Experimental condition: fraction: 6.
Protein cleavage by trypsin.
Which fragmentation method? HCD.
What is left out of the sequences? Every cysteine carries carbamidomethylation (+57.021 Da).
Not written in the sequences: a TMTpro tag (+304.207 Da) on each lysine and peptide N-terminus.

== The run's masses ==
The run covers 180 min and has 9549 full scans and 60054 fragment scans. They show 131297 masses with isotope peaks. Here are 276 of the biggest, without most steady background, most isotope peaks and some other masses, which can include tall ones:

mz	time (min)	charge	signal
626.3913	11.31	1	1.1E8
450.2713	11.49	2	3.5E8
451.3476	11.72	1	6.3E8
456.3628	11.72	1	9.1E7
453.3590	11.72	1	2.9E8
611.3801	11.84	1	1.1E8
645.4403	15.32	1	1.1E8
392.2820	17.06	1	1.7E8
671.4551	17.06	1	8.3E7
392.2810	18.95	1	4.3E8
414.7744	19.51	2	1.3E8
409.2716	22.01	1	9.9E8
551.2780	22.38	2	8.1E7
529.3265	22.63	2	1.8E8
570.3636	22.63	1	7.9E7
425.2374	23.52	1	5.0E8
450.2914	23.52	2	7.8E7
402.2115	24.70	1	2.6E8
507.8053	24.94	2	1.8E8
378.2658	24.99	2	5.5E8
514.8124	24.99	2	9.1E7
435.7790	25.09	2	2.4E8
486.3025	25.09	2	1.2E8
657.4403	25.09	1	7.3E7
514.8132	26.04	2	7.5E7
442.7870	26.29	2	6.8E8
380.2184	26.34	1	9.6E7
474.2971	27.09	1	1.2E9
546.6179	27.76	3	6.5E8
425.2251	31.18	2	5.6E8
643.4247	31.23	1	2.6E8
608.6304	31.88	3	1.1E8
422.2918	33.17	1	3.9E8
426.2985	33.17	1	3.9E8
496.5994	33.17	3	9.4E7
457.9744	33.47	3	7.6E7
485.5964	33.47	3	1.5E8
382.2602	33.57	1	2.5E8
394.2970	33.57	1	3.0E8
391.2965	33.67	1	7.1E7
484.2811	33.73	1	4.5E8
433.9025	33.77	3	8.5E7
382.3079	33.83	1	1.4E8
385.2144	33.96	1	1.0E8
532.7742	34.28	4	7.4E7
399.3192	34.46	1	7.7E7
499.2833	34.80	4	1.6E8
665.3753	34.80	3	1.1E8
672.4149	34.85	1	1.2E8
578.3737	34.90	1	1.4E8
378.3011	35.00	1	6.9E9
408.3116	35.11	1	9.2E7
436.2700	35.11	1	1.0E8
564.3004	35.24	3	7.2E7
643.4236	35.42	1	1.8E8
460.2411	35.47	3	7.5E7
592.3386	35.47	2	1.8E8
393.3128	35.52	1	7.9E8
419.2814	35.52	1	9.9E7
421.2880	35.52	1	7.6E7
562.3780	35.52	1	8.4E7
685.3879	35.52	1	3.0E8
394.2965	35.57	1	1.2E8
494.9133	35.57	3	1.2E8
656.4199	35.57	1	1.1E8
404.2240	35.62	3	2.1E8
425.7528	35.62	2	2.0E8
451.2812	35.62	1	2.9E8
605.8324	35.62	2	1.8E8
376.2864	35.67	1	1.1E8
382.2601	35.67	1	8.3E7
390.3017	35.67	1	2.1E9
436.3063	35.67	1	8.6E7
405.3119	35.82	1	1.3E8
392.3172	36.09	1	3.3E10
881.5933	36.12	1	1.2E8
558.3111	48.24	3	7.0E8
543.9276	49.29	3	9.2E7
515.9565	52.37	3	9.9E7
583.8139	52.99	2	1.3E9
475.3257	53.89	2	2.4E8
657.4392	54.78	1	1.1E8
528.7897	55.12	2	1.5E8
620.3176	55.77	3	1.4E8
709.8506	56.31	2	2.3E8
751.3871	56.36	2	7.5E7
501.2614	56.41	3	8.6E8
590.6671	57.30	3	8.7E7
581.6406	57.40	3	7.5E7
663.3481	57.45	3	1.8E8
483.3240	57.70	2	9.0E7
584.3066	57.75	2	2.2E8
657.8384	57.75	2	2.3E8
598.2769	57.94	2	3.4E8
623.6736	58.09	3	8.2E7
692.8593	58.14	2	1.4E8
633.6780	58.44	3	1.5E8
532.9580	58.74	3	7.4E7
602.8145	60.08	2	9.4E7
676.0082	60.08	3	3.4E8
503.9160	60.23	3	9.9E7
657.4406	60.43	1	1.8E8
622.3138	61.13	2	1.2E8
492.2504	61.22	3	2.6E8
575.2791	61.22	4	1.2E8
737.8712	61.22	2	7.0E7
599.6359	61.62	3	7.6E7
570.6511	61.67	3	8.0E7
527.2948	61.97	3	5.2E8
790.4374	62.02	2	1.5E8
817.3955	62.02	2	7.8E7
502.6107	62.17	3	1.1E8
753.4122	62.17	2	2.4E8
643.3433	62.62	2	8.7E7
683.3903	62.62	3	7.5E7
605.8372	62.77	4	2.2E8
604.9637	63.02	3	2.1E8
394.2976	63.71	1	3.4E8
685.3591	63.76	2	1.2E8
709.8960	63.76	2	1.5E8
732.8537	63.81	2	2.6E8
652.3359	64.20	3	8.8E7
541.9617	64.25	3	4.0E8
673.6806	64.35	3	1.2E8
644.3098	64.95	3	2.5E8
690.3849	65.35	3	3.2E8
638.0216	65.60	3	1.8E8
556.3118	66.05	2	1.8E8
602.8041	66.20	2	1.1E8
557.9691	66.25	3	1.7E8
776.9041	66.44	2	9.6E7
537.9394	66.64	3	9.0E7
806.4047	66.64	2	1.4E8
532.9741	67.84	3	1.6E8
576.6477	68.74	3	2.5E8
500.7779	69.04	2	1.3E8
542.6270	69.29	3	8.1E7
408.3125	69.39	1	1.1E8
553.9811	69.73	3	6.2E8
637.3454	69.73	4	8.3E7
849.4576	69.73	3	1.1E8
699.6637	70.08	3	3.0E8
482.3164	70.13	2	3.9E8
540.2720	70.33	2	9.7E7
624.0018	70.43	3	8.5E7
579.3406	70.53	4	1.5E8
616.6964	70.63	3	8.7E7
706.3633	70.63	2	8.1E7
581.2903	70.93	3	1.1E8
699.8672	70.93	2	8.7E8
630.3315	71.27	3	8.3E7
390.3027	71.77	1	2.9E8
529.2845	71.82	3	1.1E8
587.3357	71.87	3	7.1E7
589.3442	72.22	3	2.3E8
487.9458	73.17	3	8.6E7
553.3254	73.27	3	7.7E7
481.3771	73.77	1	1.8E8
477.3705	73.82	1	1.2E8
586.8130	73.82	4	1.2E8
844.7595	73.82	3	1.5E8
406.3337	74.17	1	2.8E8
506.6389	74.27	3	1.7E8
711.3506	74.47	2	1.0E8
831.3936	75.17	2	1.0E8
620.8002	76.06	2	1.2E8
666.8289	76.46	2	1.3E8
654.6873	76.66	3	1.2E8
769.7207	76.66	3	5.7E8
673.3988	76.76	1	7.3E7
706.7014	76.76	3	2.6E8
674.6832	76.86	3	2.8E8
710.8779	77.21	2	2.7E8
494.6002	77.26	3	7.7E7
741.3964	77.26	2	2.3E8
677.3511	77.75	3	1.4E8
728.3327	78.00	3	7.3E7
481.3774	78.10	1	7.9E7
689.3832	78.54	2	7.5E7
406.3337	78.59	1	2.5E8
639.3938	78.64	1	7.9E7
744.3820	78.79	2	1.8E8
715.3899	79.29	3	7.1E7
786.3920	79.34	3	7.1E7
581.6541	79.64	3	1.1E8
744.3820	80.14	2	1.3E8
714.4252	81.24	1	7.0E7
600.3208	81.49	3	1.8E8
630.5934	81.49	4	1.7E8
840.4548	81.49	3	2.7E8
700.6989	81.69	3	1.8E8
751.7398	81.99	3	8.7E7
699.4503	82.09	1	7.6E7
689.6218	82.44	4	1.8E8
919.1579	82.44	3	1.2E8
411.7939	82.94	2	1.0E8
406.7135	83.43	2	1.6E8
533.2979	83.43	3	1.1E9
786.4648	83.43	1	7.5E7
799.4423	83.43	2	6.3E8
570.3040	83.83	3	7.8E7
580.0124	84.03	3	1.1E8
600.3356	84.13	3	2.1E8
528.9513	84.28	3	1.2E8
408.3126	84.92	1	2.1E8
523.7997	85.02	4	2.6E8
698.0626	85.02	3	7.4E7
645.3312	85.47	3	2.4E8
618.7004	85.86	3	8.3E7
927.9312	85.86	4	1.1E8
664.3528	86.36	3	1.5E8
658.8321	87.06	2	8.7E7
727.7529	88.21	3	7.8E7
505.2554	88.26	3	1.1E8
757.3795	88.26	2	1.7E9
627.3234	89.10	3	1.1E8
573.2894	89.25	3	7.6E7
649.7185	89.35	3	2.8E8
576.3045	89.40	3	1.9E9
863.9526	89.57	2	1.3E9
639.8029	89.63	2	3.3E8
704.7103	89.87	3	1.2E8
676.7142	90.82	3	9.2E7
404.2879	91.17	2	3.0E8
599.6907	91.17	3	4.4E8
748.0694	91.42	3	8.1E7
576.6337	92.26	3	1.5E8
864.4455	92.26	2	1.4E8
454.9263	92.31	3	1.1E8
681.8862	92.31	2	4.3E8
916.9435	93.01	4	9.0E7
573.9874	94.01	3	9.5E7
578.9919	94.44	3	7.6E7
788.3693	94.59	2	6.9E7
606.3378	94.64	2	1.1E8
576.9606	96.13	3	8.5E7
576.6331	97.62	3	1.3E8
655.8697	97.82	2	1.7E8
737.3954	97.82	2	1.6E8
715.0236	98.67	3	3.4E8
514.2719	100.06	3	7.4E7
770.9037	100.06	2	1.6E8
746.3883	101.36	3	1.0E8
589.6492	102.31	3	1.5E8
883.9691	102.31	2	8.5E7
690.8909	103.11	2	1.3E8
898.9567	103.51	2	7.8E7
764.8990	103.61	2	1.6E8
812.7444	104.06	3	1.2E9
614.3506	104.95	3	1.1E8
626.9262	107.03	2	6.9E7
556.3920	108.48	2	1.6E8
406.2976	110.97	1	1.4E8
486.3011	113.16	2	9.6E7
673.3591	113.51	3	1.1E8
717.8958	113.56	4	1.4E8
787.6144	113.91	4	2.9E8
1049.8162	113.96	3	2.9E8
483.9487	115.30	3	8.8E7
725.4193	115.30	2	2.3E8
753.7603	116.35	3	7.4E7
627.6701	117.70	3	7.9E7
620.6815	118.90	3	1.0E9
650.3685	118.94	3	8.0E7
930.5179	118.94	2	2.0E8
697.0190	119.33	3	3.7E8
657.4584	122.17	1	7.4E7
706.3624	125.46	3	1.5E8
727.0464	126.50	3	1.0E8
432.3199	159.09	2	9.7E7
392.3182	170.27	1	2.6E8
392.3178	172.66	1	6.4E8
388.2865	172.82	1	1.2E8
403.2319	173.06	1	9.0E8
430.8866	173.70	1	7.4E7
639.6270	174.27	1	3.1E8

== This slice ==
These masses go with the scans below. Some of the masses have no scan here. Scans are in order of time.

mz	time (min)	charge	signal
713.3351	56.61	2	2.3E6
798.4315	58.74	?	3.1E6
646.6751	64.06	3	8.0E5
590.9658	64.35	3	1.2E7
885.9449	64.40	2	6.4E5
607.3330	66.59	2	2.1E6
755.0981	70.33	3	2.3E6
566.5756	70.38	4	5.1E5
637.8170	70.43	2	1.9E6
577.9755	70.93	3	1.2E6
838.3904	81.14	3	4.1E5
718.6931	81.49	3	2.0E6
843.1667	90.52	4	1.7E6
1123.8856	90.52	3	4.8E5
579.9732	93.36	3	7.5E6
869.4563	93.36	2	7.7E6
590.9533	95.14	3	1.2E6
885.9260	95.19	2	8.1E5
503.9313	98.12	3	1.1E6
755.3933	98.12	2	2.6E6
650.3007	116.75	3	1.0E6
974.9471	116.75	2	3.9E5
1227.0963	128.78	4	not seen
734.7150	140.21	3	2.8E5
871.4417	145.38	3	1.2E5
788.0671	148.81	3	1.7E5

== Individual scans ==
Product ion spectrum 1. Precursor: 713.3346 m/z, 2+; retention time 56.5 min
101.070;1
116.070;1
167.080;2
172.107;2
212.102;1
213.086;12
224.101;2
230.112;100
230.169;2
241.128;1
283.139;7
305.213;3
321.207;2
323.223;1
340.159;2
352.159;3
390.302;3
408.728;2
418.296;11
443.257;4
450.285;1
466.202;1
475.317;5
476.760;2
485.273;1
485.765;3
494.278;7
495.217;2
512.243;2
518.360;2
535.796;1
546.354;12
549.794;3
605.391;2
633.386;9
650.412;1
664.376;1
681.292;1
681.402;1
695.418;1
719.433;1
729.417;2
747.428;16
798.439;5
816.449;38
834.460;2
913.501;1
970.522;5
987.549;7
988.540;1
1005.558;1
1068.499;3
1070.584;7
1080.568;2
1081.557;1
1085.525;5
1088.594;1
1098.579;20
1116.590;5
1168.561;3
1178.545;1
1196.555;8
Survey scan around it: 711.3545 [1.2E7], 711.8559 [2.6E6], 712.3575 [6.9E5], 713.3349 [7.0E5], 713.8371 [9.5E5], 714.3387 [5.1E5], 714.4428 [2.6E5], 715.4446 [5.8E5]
Ions assigned:
ion	m/z
y2 +PN	230.112
y5 +PGQ	512.243
b1 +L	418.296
b2 +G	475.317
b3 +A	546.354
b4 +S	633.386
b5 +N	747.428
b8 +S[Phospho]PG	1068.499
b9 +Q	1196.555
y2-H2O	212.102
y2-NH3	213.086
y3-H2O	340.159
y5-NH3	495.217
b5-H2O	729.417
b6-H3PO4	816.449
b7-H3PO4	913.501
b8-H3PO4	970.522
b9-H3PO4	1098.579
b9-H2O	1178.545
a1	390.302
a3	518.360
a4	605.391
a5	719.433
a9	1168.561
int(PGQ)	283.139
imm(Q)	101.070
whole tag	305.213
Interpretation: LGASNS[Phospho]PGQPN
Match probability: 99%

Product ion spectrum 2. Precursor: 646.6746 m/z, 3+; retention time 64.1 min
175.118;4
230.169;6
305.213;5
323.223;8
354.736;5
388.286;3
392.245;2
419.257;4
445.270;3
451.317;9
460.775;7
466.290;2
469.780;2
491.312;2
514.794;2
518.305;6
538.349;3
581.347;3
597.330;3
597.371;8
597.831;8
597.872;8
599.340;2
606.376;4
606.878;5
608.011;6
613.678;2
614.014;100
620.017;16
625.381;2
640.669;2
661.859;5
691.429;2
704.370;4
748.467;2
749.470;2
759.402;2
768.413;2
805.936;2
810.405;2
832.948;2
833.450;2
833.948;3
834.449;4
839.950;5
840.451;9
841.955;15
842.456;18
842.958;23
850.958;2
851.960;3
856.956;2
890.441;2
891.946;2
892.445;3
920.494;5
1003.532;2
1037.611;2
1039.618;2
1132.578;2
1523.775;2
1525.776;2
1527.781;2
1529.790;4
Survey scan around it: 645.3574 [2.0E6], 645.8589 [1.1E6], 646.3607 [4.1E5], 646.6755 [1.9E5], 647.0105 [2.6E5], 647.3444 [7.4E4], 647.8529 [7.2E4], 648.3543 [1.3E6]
Ions assigned:
ion	m/z
y1 +K	451.317
y3 2+ +TR	354.736
y4 2+ +E	419.257
b1 +S	392.245
b2 +V	491.312
b4 +SL	691.429
b6 +ND	920.494
y5-H3PO4 2+	460.775
b7-H3PO4	1003.532
b8-H3PO4	1132.578
precursor-H3PO4 3+	614.014
precursor-H2O 3+	640.669
whole tag	305.213
Interpretation: SVSLNDT[Phospho]ETRK
Match probability: 80%

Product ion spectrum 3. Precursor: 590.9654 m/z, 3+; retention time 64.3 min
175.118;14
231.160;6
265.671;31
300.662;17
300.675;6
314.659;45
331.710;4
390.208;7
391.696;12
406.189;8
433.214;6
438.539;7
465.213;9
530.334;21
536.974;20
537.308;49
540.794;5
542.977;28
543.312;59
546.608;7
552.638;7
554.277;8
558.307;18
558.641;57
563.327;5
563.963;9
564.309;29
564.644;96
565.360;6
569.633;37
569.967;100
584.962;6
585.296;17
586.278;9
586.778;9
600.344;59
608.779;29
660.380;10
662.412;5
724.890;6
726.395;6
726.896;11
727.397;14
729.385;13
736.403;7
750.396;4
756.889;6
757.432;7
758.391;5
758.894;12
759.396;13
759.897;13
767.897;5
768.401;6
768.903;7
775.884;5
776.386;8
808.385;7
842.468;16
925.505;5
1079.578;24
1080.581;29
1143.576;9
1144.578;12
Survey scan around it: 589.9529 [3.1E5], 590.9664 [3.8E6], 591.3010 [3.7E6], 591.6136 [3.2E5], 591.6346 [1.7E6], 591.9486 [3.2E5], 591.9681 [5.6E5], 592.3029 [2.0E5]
Ions assigned:
ion	m/z
y1 +R	175.118
y4 +GSA	390.208
y6 +PL	600.344
y6 2+	300.675
y7 +E	729.385
y8 +L	842.468
y11 +PGM[Oxidation]	1143.576
b1 2+ +R	231.160
b2 2+ +S[Phospho]	314.659
b4 2+ +PG	391.696
b5 2+ +M[Oxidation]	465.213
b7 2+ +LE	586.278
y9-CH4SO	925.505
y11-CH4SO	1079.578
b2-H3PO4	530.334
b2-H3PO4 2+	265.671
precursor-H3PO4 3+	558.307
precursor-CH4SO 3+	569.633
precursor-H2O 3+	584.962
b7 2+ isotope	586.778
y11-CH4SO isotope	1080.581
y11 isotope	1144.578
Interpretation: RS[Phospho]PGM[Oxidation]LEPLGSAR
Match probability: 99%

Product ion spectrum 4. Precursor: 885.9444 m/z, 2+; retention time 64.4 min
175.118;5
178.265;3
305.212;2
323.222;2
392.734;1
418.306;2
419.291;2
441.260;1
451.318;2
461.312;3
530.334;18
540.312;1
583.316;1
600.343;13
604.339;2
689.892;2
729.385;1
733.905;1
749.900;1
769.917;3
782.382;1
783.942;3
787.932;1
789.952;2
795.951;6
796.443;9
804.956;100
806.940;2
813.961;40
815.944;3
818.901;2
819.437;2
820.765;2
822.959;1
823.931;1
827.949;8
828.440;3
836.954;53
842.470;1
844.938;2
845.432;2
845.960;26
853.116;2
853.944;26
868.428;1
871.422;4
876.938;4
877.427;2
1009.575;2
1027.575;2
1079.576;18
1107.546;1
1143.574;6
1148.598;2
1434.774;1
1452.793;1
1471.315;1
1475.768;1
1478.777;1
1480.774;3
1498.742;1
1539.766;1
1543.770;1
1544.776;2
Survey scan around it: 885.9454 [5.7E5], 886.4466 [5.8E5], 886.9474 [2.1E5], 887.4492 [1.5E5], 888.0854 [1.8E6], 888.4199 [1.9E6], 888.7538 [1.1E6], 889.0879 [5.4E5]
The same neutral mass as scan 3, at another charge and at about the same time. The peaks in common include that scan's y1, y6, y7, y8 and y11.
Ions assigned:
ion	m/z
y1 +R	175.118
y6	600.343
y7 +E	729.385
y8 +L	842.470
y11 +PGM[Oxidation]	1143.574
b1 +R	461.312
b4 +S[Phospho]PG	782.382
y6-NH3	583.316
y11-CH4SO	1079.576
b2-H3PO4	530.334
b7-CH4SO	1107.546
b12-H3PO4 2+	749.900
precursor-H3PO4 2+	836.954
precursor-CH4SO 2+	853.944
precursor-H2O 2+	876.938
precursor-NH3 2+	877.427
whole tag	305.212
Interpretation: RS[Phospho]PGM[Oxidation]LEPLGSAR
Match probability: 99%

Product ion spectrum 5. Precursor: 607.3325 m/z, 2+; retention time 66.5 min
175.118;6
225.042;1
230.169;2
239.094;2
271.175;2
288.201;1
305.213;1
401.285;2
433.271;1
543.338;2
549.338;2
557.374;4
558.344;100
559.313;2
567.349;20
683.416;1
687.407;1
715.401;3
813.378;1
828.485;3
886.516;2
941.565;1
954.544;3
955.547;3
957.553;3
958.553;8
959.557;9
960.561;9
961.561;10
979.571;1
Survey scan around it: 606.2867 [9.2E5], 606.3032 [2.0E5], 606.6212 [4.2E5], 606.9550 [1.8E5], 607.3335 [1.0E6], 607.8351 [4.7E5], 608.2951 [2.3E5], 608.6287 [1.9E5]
Ions assigned:
ion	m/z
y1 +R	175.118
y2 +L	288.201
y3 +I	401.285
y5 +GV	557.374
b1 +Q	433.271
b5	813.378
y2-NH3	271.175
y7-H3PO4	683.416
b3-H3PO4	559.313
b5-H3PO4	715.401
b6-H3PO4	828.485
b7-H3PO4	941.565
precursor-H3PO4 2+	558.344
whole tag	305.213
Interpretation: QGS[Phospho]GVILR
Match probability: 98%

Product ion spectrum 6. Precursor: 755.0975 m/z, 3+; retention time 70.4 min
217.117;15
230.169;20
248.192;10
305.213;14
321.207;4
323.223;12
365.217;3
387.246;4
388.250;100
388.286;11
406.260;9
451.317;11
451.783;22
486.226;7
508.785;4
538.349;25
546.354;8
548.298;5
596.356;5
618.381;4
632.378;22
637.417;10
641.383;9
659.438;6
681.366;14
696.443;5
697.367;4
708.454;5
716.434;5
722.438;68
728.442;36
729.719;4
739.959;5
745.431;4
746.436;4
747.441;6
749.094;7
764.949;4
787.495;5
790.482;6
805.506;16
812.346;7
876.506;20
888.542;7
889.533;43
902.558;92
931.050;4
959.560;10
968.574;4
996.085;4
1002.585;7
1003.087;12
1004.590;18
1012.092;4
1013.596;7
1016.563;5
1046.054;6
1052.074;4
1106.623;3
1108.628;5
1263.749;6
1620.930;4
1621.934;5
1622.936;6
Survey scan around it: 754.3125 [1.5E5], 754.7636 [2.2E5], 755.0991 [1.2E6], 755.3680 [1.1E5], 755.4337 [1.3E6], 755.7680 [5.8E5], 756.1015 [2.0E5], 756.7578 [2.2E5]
Ions assigned:
ion	m/z
y1 +K	451.317
y2 +S	538.349
y3 +V	637.417
y4 +A	708.454
y5 +P	805.506
y6 +P	902.558
y6 2+	451.783
y8 2+ +GK	696.443
y9 2+ +S	739.959
y10 2+ +T	790.482
y12 2+ +PT	889.533
b1 +T[Phospho]	486.226
b7 2+	681.366
y5-H2O	787.495
b7-H3PO4	1263.749
b7-H3PO4 2+	632.378
b10-H3PO4 2+	764.949
precursor-H3PO4 3+	722.438
precursor-H2O 3+	749.094
int(PPAV)	365.217
int(PTTSGK)	876.506
whole tag	305.213
Interpretation: T[Phospho]PTTSGKPPAVSK
Match probability: 98%

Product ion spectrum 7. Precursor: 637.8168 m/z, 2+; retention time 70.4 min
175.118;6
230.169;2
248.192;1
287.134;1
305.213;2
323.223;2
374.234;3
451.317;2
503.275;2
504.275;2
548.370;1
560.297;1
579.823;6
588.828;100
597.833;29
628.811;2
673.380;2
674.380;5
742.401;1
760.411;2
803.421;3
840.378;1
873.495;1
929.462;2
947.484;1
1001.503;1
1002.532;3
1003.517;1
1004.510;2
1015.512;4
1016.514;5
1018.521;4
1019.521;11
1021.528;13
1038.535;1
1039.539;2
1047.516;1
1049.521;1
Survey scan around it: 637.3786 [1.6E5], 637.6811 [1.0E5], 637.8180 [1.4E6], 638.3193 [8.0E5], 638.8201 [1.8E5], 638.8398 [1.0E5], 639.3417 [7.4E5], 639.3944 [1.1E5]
Ions assigned:
ion	m/z
y1 +R	175.118
y4 +SLE	504.275
y6 +GL	674.380
y7 +E	803.421
y2-NH3	287.134
b2-H3PO4	503.275
b3-H3PO4	560.297
b4-H3PO4	673.380
b5-H3PO4	760.411
b5-H2O	840.378
b6-H3PO4	873.495
b7-H3PO4	1002.532
precursor-H3PO4 2+	588.828
precursor-H2O 2+	628.811
whole tag	305.213
Interpretation: S[Phospho]EGLSLER
Match probability: 99%

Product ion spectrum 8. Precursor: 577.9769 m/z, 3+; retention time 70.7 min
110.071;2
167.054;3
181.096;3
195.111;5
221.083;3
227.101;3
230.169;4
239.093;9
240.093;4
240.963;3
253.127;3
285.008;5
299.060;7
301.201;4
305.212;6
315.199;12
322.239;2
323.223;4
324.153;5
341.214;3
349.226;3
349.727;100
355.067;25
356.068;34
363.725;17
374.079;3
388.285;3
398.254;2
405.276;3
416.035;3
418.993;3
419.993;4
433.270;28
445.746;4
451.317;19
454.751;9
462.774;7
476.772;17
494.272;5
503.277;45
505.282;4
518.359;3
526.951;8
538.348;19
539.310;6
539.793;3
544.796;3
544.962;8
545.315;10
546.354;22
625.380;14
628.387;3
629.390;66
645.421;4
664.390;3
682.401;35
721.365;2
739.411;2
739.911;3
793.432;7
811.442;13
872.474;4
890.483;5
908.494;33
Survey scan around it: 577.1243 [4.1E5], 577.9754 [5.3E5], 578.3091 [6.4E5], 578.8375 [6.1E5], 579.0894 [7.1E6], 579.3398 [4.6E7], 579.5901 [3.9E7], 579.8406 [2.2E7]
Ions assigned:
ion	m/z
y1 +K	451.317
y2 +S	538.348
y3 +S	625.380
y4 +G	682.401
y5 +E	811.442
y6 +P	908.494
y6 2+	454.751
y7 2+ +P	503.277
b1 +Q	433.270
b2 +L	546.354
y4-H2O	664.390
y5-H2O	793.432
y6-H2O	890.483
y6-H2O 2+	445.746
y7-H2O 2+	494.272
y8-H3PO4 2+	544.796
b3-H3PO4	629.390
a1	405.276
a2	518.359
precursor-H3PO4 3+	545.315
int(PP)	195.111
int(PE)	227.101
int(PPE)	324.153
whole tag	305.212
Interpretation: QLT[Phospho]PPEGSSK
Match probability: 99%

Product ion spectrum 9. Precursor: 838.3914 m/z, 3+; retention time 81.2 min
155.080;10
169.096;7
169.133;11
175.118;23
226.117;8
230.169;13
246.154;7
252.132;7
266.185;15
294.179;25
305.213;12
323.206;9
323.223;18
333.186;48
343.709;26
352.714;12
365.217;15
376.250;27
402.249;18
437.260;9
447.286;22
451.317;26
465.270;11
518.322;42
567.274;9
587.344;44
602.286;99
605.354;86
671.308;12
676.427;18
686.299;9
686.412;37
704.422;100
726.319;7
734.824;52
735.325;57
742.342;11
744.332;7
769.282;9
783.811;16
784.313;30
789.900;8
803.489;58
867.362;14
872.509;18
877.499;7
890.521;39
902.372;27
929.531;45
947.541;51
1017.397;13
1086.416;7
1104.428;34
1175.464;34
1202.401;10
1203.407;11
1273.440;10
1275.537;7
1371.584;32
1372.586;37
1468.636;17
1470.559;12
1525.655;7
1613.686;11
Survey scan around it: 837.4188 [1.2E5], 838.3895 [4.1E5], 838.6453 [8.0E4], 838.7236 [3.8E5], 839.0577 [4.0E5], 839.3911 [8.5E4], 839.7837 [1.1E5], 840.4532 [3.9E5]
Ions assigned:
ion	m/z
y1 +R	175.118
y2 +A	246.154
y3 +S	333.186
y6 +PGD	602.286
y7 +S[Phospho]	769.282
y11	1202.401
y12 +A	1273.440
y15 2+ +PPV	783.811
b1 +A	376.250
b2 +A	447.286
b3 +A	518.322
b4 +S	605.354
b5 +V	704.422
b6 +V	803.489
b7 +S	890.521
b8 +G	947.541
y7-H3PO4	671.308
y8-H3PO4	742.342
y9-H3PO4	902.372
y10-H3PO4	1017.397
y11-H3PO4	1104.428
y12-H3PO4	1175.464
y14-H3PO4	1371.584
y14-H3PO4 2+	686.299
y15-H3PO4	1468.636
y15-H3PO4 2+	734.824
y16-H3PO4	1525.655
b4-H2O	587.344
b5-H2O	686.412
b7-H2O	872.509
b8-H2O	929.531
a5	676.427
int(GP)	155.080
int(GPP)	252.132
int(PPV)	294.179
int(PPVA)	365.217
int(PPVASD)	567.274
whole tag	305.213
y15-H3PO4 2+ isotope	735.325
y15 2+ isotope	784.313
y11 isotope	1203.407
y14-H3PO4 isotope	1372.586
Interpretation: AAASVVSGPPVASDCAS[Phospho]PGDSAR
Match probability: 99%

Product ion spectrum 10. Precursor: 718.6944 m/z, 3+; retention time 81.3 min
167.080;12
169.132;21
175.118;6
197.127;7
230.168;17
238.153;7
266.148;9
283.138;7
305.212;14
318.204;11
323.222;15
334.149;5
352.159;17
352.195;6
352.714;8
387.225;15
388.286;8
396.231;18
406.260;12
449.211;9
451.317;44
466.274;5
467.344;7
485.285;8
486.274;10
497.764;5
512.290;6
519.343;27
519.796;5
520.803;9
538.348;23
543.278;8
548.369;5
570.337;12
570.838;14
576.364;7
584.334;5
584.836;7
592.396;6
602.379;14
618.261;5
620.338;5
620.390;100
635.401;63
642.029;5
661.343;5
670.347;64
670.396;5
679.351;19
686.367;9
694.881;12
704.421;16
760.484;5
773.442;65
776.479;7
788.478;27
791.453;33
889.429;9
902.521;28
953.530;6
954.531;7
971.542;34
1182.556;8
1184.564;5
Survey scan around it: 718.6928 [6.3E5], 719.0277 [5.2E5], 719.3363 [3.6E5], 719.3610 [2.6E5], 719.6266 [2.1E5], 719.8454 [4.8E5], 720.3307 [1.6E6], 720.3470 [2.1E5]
Ions assigned:
ion	m/z
y1 +K	451.317
y2 +S	538.348
y3 +P	635.401
y3 2+	318.204
y5 +SS[Phospho]	889.429
y7 2+ +PV	543.278
b1 +T	406.260
b2 +L	519.343
b3 +T	620.390
b5 +PA	788.478
b6 +N	902.521
y4-H3PO4	704.421
y4-H3PO4 2+	352.714
y5-H3PO4	791.453
y5-H3PO4 2+	396.231
y8-NH3 2+	618.261
b3-H2O	602.379
b7-H3PO4	971.542
a3	592.396
a5	760.484
int(PV-CO)	169.132
int(PV)	197.127
int(PAN)	283.138
whole tag	305.212
Interpretation: TLTPANS[Phospho]PVSS[Phospho]PSK
Match probability: 98%

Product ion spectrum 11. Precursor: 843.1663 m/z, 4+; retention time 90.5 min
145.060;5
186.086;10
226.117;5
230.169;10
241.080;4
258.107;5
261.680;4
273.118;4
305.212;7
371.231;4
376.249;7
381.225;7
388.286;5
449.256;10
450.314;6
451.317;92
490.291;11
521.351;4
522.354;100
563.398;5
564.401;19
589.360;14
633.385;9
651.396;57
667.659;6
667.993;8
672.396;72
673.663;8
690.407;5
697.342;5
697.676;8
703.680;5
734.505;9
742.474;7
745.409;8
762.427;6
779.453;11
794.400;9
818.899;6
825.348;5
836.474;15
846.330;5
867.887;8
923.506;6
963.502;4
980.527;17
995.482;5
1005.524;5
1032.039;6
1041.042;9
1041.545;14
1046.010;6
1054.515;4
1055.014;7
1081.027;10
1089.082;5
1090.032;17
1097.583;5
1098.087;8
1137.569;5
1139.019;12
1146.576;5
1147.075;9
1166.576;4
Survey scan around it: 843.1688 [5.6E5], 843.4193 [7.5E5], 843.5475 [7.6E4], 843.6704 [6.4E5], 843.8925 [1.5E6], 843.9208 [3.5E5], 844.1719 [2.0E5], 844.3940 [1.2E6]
Ions assigned:
ion	m/z
y1 +K	451.317
y2 +A	522.354
y2 2+	261.680
y3 +E	651.396
y4 +Q	779.453
y5 +G	836.474
y6 +S	923.506
y7 +G	980.527
b1 +A	376.249
b2 +N	490.291
b3 +V	589.360
b6 +T[Phospho]PQ	995.482
b12 2+	867.887
b18 2+	1139.019
y3-H2O	633.385
y4-NH3	762.427
y4-H2O 2+	381.225
y7-NH3	963.502
b4-H3PO4	672.396
b12-H3PO4 2+	818.899
b17-H3PO4 2+	1054.515
b18-H3PO4 2+	1090.032
b19-H3PO4 2+	1146.576
int(GS)	145.060
int(GQ)	186.086
int(PQ)	226.117
int(QE)	258.107
int(SGQ)	273.118
whole tag	305.212
b17-H3PO4 2+ isotope	1055.014
b19-H3PO4 2+ isotope	1147.075
Interpretation: ANVT[Phospho]PQSS[Phospho]SELRPTTTAALGSGQEAK
Match probability: 35%
Alternative assignments: ANVT[Phospho]PQSSS[Phospho]ELRPTTTAALGSGQEAK (prob. 30%); ANVT[Phospho]PQS[Phospho]SSELRPTTTAALGSGQEAK (prob. 20%)

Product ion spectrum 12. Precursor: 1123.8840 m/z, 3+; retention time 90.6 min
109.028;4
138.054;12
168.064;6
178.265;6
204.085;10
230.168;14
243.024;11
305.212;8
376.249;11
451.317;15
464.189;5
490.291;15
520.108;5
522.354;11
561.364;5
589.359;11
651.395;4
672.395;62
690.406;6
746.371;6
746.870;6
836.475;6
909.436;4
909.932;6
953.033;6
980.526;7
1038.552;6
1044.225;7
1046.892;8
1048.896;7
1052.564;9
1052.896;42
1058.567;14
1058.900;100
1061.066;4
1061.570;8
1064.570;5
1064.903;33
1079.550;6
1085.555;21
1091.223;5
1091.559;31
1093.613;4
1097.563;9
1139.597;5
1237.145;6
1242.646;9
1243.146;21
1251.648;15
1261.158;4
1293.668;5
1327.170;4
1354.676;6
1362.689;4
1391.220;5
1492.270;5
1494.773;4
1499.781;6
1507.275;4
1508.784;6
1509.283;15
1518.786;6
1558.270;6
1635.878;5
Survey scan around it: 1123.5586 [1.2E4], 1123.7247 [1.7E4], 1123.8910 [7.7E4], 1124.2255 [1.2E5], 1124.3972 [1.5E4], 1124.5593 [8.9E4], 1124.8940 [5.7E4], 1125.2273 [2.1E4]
Ions assigned:
ion	m/z
y1 +K	451.317
y2 +A	522.354
y3 +E	651.395
y5 +GQ	836.475
y7 +GS	980.526
y8 +L	1093.613
y14	1635.878
y16 2+ +LR	953.033
y18 2+ +SE	1061.066
b1 +A	376.249
b2 +N	490.291
b3 +V	589.359
y18-NH3 2+	1052.564
y22-H3PO4 2+	1251.648
b4-H3PO4	672.395
a3	561.364
precursor-H3PO4 3+	1091.223
whole tag	305.212
y18 2+ isotope	1061.570
Interpretation: ANVT[Phospho]PQSS[Phospho]SELRPTTTAALGSGQEAK
Match probability: 35%
Alternative assignments: ANVT[Phospho]PQS[Phospho]SSELRPTTTAALGSGQEAK (prob. 30%); ANVTPQS[Phospho]S[Phospho]SELRPTTTAALGSGQEAK (prob. 15%); ANVT[Phospho]PQSSS[Phospho]ELRPTTTAALGSGQEAK (prob. 5%)

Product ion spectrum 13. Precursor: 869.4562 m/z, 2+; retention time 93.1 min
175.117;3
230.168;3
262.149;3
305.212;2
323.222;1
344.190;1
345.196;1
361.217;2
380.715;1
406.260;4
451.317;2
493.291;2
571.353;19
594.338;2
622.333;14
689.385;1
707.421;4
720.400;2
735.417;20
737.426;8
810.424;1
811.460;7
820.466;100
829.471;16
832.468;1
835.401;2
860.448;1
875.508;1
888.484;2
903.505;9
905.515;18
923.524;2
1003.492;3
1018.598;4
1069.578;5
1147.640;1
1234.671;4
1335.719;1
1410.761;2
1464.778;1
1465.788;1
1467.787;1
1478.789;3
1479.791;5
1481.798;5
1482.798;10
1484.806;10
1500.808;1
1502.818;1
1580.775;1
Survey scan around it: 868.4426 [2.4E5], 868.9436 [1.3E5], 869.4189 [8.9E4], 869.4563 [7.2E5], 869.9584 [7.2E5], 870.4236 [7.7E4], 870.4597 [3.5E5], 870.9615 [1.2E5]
Ions assigned:
ion	m/z
y1 +R	175.117
y2 +S	262.149
y3 +V	361.217
y5 +PI	571.353
y7 +PS[Phospho]	835.401
y9 +PA	1003.492
b1 +T	406.260
b2 +S	493.291
b3 +E	622.333
b4 +I	735.417
b5 +P	832.468
b6 +A	903.505
y3-NH3	344.190
y7-H3PO4	737.426
y9-H3PO4	905.515
y10-H3PO4	1018.598
y11-H3PO4	1147.640
y12-H3PO4	1234.671
b8-H3PO4	1069.578
a3	594.338
a4	707.421
a6	875.508
precursor-H3PO4 2+	820.466
precursor-H2O 2+	860.448
whole tag	305.212
Interpretation: TSEIPAPS[Phospho]PIVSR
Match probability: 99%

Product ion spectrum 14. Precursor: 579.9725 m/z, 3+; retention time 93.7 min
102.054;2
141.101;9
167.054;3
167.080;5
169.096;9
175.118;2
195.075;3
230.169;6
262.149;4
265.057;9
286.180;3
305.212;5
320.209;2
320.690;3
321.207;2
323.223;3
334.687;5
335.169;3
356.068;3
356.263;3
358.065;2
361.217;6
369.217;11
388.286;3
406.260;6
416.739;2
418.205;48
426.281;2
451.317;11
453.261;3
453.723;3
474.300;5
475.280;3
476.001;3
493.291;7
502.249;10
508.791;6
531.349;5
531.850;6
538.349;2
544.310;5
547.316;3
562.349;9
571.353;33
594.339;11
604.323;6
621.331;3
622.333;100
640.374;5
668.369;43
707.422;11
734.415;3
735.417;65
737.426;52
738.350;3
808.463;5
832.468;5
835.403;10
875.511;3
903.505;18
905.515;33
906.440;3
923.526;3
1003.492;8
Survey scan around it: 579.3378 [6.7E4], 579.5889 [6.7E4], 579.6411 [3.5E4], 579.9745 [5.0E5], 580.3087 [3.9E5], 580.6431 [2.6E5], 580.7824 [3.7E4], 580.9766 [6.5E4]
Same neutral mass as scan 13, at another charge. Recurring here: scan 13's b5, b6, y1, y2, y3, y5, y7 and y9.
Ions assigned:
ion	m/z
y1 +R	175.118
y2 +S	262.149
y3 +V	361.217
y4 +I	474.300
y5 +P	571.353
y5 2+	286.180
y6 +S[Phospho]	738.350
y7 +P	835.403
y7 2+	418.205
y8 +A	906.440
y8 2+	453.723
y9 +P	1003.492
y9 2+	502.249
b1 +T	406.260
b2 +S	493.291
b3 +E	622.333
b4 +I	735.417
b5 +P	832.468
b6 +A	903.505
y6-H3PO4	640.374
y6-H3PO4 2+	320.690
y7-H3PO4	737.426
y7-H3PO4 2+	369.217
y8-H3PO4	808.463
y9-H3PO4	905.515
y9-H3PO4 2+	453.261
b2-H2O	475.280
b3-H2O	604.323
a3	594.339
a4	707.422
a6	875.511
precursor-H3PO4 3+	547.316
int(PA-CO)	141.101
int(PA)	169.096
int(PS[Phospho])	265.057
imm(E)	102.054
whole tag	305.212
Interpretation: TSEIPAPS[Phospho]PIVSR
Match probability: 99%

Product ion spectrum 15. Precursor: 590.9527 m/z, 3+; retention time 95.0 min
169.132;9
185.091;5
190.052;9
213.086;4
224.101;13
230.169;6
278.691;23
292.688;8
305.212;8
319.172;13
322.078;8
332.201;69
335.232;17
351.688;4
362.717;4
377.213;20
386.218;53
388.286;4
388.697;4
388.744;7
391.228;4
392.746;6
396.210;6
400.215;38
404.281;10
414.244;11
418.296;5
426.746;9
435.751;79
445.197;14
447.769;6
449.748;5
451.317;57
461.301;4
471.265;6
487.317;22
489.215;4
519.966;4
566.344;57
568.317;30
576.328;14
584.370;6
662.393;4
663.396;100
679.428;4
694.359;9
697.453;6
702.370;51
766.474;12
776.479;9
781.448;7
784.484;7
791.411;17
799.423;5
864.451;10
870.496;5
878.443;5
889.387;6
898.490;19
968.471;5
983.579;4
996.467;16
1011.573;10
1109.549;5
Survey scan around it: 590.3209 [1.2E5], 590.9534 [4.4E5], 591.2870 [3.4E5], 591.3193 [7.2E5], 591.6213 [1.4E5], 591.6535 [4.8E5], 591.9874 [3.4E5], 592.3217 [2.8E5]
Ions assigned:
ion	m/z
y4	414.244
y5 +G	471.265
y6 +P	568.317
y9 +PGS[Phospho]	889.387
y9 2+	445.197
b1 +L	418.296
y7-H3PO4 2+	319.172
y8-H3PO4	694.359
y9-H3PO4	791.411
y9-H3PO4 2+	396.210
y10-H3PO4	878.443
b2-H3PO4	487.317
b3-H3PO4	584.370
b4-H3PO4	697.453
b5-H3PO4	784.484
b5-H2O	864.451
whole tag	305.212
Interpretation: LS[Phospho]PLSPGS[Phospho]PGPAAR
Match probability: 98%

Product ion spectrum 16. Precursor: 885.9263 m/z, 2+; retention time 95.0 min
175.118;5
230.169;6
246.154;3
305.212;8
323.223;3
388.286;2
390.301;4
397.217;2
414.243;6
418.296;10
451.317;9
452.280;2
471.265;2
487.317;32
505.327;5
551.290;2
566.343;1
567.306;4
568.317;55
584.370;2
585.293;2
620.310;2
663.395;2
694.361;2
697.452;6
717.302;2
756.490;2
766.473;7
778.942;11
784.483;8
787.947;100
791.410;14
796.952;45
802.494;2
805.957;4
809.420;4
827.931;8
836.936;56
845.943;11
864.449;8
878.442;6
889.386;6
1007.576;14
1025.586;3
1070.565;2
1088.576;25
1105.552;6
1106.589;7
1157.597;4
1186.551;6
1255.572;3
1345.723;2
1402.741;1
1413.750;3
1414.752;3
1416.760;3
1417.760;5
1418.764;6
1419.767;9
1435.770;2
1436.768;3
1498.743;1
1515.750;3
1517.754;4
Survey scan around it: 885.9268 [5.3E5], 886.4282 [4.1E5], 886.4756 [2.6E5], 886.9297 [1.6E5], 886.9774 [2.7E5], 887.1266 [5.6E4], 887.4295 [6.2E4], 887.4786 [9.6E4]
The same neutral mass as scan 15, at another charge and at about the same time. Recurring here: that scan's b1, y4, y5, y6 and y9.
Ions assigned:
ion	m/z
y1 +R	175.118
y2 +A	246.154
y4 +PA	414.243
y5 +G	471.265
y6 +P	568.317
y9 +PGS[Phospho]	889.386
y12 +PLS	1186.551
b1 +L	418.296
b2 +S[Phospho]	585.293
y4-NH3	397.217
y6-NH3	551.290
y7-H2O	717.302
y8-H3PO4	694.361
y9-H3PO4	791.410
y10-H3PO4	878.442
y12-H3PO4	1088.576
y13-H3PO4	1255.572
b2-H3PO4	487.317
b3-H3PO4	584.370
b4-H3PO4	697.452
b5-H3PO4	784.483
b5-H2O	864.449
b8-H3PO4	1105.552
b13-H3PO4	1498.743
a1	390.301
precursor-H3PO4 2+	836.936
whole tag	305.212
Interpretation: LS[Phospho]PLSPGS[Phospho]PGPAAR
Match probability: 99%

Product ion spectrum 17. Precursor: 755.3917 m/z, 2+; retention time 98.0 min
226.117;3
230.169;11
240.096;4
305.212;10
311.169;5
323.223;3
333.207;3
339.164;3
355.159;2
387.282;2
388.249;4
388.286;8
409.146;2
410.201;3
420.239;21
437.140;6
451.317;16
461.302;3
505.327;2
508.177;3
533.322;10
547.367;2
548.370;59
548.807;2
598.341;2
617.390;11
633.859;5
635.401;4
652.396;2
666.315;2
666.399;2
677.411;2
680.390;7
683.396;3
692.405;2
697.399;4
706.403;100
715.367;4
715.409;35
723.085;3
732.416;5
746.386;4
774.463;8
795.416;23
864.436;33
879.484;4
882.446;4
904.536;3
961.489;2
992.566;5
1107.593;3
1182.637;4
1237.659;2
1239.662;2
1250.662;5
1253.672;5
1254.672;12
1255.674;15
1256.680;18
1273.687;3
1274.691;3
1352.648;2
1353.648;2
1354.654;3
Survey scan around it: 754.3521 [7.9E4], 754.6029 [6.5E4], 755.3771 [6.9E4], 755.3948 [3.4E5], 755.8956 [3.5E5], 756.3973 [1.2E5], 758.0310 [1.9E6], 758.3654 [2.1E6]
Ions assigned:
ion	m/z
y1 +K	451.317
y2 +P	548.370
y3 +S[Phospho]	715.367
b1 +D	420.239
b2 +I	533.322
b3 +F	680.390
b4 +D	795.416
y3-H3PO4	617.390
y4-H3PO4	732.416
y5-H3PO4	879.484
y6-H3PO4	992.566
b5-H3PO4	864.436
b6-H3PO4	961.489
a2	505.327
a3	652.396
precursor-H3PO4 2+	706.403
precursor-H2O 2+	746.386
whole tag	305.212
Interpretation: DIFDS[Phospho]PK
Match probability: 99%

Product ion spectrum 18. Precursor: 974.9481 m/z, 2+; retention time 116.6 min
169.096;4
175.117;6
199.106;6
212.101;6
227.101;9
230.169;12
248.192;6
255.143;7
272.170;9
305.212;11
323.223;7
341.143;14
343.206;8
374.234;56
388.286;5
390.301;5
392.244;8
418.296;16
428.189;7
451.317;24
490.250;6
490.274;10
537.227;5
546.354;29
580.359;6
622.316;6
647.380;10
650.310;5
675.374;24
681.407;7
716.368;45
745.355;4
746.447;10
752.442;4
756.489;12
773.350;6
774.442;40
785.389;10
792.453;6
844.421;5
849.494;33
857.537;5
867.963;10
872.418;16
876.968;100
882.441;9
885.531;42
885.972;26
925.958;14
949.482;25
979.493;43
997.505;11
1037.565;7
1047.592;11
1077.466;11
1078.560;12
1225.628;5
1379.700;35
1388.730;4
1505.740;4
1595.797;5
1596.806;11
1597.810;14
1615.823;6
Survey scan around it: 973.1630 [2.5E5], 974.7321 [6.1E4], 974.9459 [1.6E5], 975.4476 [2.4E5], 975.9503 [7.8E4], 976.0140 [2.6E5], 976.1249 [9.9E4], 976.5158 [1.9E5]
Ions assigned:
ion	m/z
y1 +R	175.117
y2 +P	272.170
y3 +A	343.206
y4 +F	490.274
y6 +PE	716.368
y9 +PPS[Phospho]	1077.466
b4	773.350
b5 +V	872.418
y2-NH3	255.143
y7-H3PO4	785.389
y8-H3PO4	882.441
y9-H3PO4	979.493
y9-H3PO4 2+	490.250
y10-H3PO4	1078.560
y11-H3PO4	1225.628
y13-H3PO4	1379.700
b4-H3PO4	675.374
b5-H3PO4	774.442
a4	745.355
a5	844.421
precursor-H3PO4 2+	925.958
whole tag	305.212
Interpretation: S[Phospho]PGFVPPS[Phospho]PEFAPR
Match probability: 99%

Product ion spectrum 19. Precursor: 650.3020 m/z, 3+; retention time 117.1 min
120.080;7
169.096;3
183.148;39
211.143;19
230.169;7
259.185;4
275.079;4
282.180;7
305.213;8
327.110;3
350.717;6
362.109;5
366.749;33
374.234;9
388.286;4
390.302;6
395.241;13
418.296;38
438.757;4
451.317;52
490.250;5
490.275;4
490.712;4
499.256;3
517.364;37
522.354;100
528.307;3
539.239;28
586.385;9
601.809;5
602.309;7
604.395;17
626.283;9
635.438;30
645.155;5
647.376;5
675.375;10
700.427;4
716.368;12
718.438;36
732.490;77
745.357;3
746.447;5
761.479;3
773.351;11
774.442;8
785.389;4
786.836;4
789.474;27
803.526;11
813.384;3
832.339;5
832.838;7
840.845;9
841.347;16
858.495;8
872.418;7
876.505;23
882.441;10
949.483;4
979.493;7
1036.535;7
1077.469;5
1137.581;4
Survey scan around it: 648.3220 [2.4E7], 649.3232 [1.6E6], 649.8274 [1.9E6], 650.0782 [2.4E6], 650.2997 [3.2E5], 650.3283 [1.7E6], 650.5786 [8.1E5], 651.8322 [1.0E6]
The same neutral mass as scan 18, at another charge. The peaks in common include scan 18's b4, b5, y4, y6 and y9.
Ions assigned:
ion	m/z
y4	490.275
y6 +PE	716.368
y8 2+ +PS[Phospho]	490.712
y9 +P	1077.469
y9 2+	539.239
b3 +S[Phospho]PG	626.283
b4 +F	773.351
b5 +V	872.418
y7-H3PO4	785.389
y8-H3PO4	882.441
y9-H3PO4	979.493
y9-H3PO4 2+	490.250
b3-H3PO4	528.307
b4-H3PO4	675.375
b5-H3PO4	774.442
a4	745.357
imm(F)	120.080
whole tag	305.213
Interpretation: S[Phospho]PGFVPPS[Phospho]PEFAPR
Match probability: 90%

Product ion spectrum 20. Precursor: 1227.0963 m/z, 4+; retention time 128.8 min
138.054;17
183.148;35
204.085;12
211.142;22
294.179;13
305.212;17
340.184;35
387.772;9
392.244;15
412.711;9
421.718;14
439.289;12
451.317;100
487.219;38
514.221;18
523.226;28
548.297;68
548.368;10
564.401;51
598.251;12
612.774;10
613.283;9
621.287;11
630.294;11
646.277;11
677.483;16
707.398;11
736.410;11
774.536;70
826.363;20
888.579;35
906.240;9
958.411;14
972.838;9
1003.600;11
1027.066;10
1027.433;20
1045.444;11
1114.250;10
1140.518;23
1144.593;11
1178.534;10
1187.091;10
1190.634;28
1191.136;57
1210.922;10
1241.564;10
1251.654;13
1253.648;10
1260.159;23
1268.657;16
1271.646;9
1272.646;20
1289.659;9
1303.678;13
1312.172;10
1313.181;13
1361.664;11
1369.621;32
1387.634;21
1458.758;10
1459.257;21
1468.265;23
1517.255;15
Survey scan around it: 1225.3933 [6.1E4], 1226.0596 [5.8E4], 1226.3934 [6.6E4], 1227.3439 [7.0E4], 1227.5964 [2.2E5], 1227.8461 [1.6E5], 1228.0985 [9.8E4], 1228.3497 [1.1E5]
Ions assigned:
ion	m/z
y1 +K	451.317
y2 +L	564.401
y3 +L	677.483
y4 +P	774.536
y4 2+	387.772
y5 +N	888.579
y6 +D	1003.600
y10 2+	707.398
y16 2+	1027.066
y19 2+ +PTE	1190.634
b1 +S	392.244
b3 +SS[Phospho]	646.277
b6 +PTN	958.411
b7 +S	1045.444
b10 +LTQ	1387.634
y21-H3PO4 2+	1268.657
y22-H3PO4 2+	1312.172
b3-H3PO4	548.297
b5-H2O	826.363
b7-H2O	1027.433
b8-H2O	1140.518
b9-H2O	1241.564
b10-H3PO4	1289.659
b10-H2O	1369.621
int(PI-CO)	183.148
int(PI)	211.142
int(PIE)	340.184
int(PIEM[Oxidation])	487.219
whole tag	305.212
y19 2+ isotope	1191.136
Interpretation: SSS[Phospho]PTNSLTQPIEM[Oxidation]PTLSSS[Phospho]PTEERPTVGPGQQDNPLLK
Match probability: 55%
Alternative assignments: SS[Phospho]SPTNSLTQPIEM[Oxidation]PTLSSS[Phospho]PTEERPTVGPGQQDNPLLK (prob. 15%); SSS[Phospho]PTNSLTQPIEM[Oxidation]PTLSS[Phospho]SPTEERPTVGPGQQDNPLLK (prob. 10%)

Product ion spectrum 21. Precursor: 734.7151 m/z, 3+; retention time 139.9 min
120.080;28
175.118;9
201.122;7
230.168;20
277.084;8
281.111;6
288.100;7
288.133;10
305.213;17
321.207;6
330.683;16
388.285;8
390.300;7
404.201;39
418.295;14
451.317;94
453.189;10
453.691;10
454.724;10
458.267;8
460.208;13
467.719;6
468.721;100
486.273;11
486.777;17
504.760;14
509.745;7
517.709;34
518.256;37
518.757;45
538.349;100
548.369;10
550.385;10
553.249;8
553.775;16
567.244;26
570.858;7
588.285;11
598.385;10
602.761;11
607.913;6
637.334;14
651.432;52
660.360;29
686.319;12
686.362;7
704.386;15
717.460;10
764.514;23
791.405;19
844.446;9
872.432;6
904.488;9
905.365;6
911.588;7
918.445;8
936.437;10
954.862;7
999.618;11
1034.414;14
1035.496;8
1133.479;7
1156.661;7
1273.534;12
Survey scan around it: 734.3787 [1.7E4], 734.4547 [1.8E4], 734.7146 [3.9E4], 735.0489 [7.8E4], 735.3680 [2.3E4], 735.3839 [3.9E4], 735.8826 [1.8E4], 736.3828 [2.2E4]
Ions assigned:
ion	m/z
y1 +K	451.317
y2 +S	538.349
y3 +L	651.432
y4 +L	764.514
y5 +F	911.588
b5	905.365
b6 +E	1034.414
b7 +V	1133.479
b4-H3PO4	660.360
b6-H3PO4	936.437
b7-H3PO4	1035.496
b9-H2O	1273.534
imm(F)	120.080
whole tag	305.213
Interpretation: S[Phospho]ASQM[Oxidation]EVASFLLSK
Match probability: 55%
Alternative assignments: SAS[Phospho]QM[Oxidation]EVASFLLSK (prob. 45%)

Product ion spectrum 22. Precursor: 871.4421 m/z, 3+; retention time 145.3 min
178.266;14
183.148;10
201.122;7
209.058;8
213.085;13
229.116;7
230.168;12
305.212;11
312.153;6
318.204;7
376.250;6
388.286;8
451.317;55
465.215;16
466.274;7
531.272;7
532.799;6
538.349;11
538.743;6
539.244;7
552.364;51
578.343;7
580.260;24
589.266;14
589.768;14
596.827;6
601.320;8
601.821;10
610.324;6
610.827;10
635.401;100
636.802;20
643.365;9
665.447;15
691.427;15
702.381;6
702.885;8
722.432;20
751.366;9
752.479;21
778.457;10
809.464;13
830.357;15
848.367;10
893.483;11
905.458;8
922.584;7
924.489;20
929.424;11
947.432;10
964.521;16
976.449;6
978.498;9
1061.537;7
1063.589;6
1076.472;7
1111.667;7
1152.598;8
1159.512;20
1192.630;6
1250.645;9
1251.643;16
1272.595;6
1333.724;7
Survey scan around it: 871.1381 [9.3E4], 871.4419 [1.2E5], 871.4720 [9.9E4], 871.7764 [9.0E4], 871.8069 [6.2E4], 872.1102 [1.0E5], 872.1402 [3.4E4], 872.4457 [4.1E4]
Ions assigned:
ion	m/z
y1 +K	451.317
y2 +S	538.349
y3 +P	635.401
y3 2+	318.204
y4 +S	722.432
y5 +S	809.464
y6 +D	924.489
y8 +DI	1152.598
b5	848.367
b6 +V	947.432
b7 +E	1076.472
b5-H2O	830.357
b6-H2O	929.424
b7-H3PO4	978.498
b8-H2O	1159.512
b9-H3PO4	1192.630
b9-H2O	1272.595
whole tag	305.212
Interpretation: STT[Phospho]SSVETLVADIDSSPSK
Match probability: 35%
Alternative assignments: ST[Phospho]TSSVETLVADIDSSPSK (prob. 30%); STTS[Phospho]SVETLVADIDSSPSK (prob. 15%); S[Phospho]TTSSVETLVADIDSSPSK (prob. 15%)

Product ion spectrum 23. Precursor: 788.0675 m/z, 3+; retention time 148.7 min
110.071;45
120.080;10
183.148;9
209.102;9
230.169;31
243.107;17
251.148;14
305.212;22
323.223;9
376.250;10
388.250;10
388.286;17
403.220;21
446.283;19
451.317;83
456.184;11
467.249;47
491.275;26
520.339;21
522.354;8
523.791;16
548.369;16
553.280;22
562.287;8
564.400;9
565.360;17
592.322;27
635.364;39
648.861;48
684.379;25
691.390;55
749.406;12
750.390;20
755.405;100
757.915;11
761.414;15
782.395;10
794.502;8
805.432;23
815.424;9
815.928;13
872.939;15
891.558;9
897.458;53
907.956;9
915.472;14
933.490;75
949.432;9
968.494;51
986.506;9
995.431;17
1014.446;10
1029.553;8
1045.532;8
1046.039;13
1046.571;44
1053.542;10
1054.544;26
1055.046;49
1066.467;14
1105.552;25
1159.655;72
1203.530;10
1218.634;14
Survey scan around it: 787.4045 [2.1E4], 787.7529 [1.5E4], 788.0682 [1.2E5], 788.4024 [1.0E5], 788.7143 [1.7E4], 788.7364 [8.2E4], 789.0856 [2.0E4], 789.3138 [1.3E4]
Ions assigned:
ion	m/z
y1 +K	451.317
y5	995.431
y6 +A	1066.467
y7 +H	1203.530
b1 +A	376.250
b2 +D	491.275
b3 +T	592.322
b4 +V	691.390
b5 +N	805.432
b6 +Q	933.490
b7 +I	1046.571
b8 +L	1159.655
b9 2+ +H	648.861
b10 2+ +A	684.379
b11 2+ +F	757.915
b12 2+ +D	815.424
b13 2+ +D	872.939
y2-H3PO4	520.339
y3-H3PO4	635.364
y4-H3PO4	750.390
y5-H3PO4	897.458
y6-H3PO4	968.494
y7-H3PO4	1105.552
y7-H3PO4 2+	553.280
y8-H3PO4	1218.634
b6-H2O	915.472
b7-NH3	1029.553
b11-NH3 2+	749.406
precursor-H3PO4 3+	755.405
precursor-NH3 3+	782.395
int(HA)	209.102
int(NQ)	243.107
int(LH)	251.148
imm(H)	110.071
imm(F)	120.080
whole tag	305.212
b12 2+ isotope	815.928
Interpretation: ADTVNQILHAFDDS[Phospho]K
Match probability: 99%

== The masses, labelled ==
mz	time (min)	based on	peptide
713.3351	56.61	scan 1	LGASNS[Phospho]PGQPN
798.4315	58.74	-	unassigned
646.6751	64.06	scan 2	SVSLNDT[Phospho]ETRK (uncertain)
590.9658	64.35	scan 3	RS[Phospho]PGM[Oxidation]LEPLGSAR
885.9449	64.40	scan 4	RS[Phospho]PGM[Oxidation]LEPLGSAR
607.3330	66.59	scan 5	QGS[Phospho]GVILR
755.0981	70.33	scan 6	T[Phospho]PTTSGKPPAVSK
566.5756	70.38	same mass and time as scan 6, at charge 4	T[Phospho]PTTSGKPPAVSK
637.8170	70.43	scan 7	S[Phospho]EGLSLER
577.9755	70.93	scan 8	QLT[Phospho]PPEGSSK
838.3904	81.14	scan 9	AAASVVSGPPVASDCAS[Phospho]PGDSAR
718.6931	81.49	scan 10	TLTPANS[Phospho]PVSS[Phospho]PSK
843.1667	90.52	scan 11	ANVT[Phospho]PQSS[Phospho]SELRPTTTAALGSGQEAK (site uncertain)
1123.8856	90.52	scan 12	ANVT[Phospho]PQSS[Phospho]SELRPTTTAALGSGQEAK (site uncertain)
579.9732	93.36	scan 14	TSEIPAPS[Phospho]PIVSR
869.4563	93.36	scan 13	TSEIPAPS[Phospho]PIVSR
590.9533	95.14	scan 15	LS[Phospho]PLSPGS[Phospho]PGPAAR
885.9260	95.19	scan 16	LS[Phospho]PLSPGS[Phospho]PGPAAR
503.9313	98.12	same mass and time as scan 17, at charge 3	DIFDS[Phospho]PK
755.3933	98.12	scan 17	DIFDS[Phospho]PK
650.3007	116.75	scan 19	S[Phospho]PGFVPPS[Phospho]PEFAPR
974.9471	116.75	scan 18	S[Phospho]PGFVPPS[Phospho]PEFAPR
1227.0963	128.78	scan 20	SSS[Phospho]PTNSLTQPIEM[Oxidation]PTLSSS[Phospho]PTEERPTVGPGQQDNPLLK (uncertain)
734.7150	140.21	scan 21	S[Phospho]ASQM[Oxidation]EVASFLLSK (site uncertain)
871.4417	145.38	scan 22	STT[Phospho]SSVETLVADIDSSPSK (site uncertain)
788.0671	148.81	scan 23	ADTVNQILHAFDDS[Phospho]K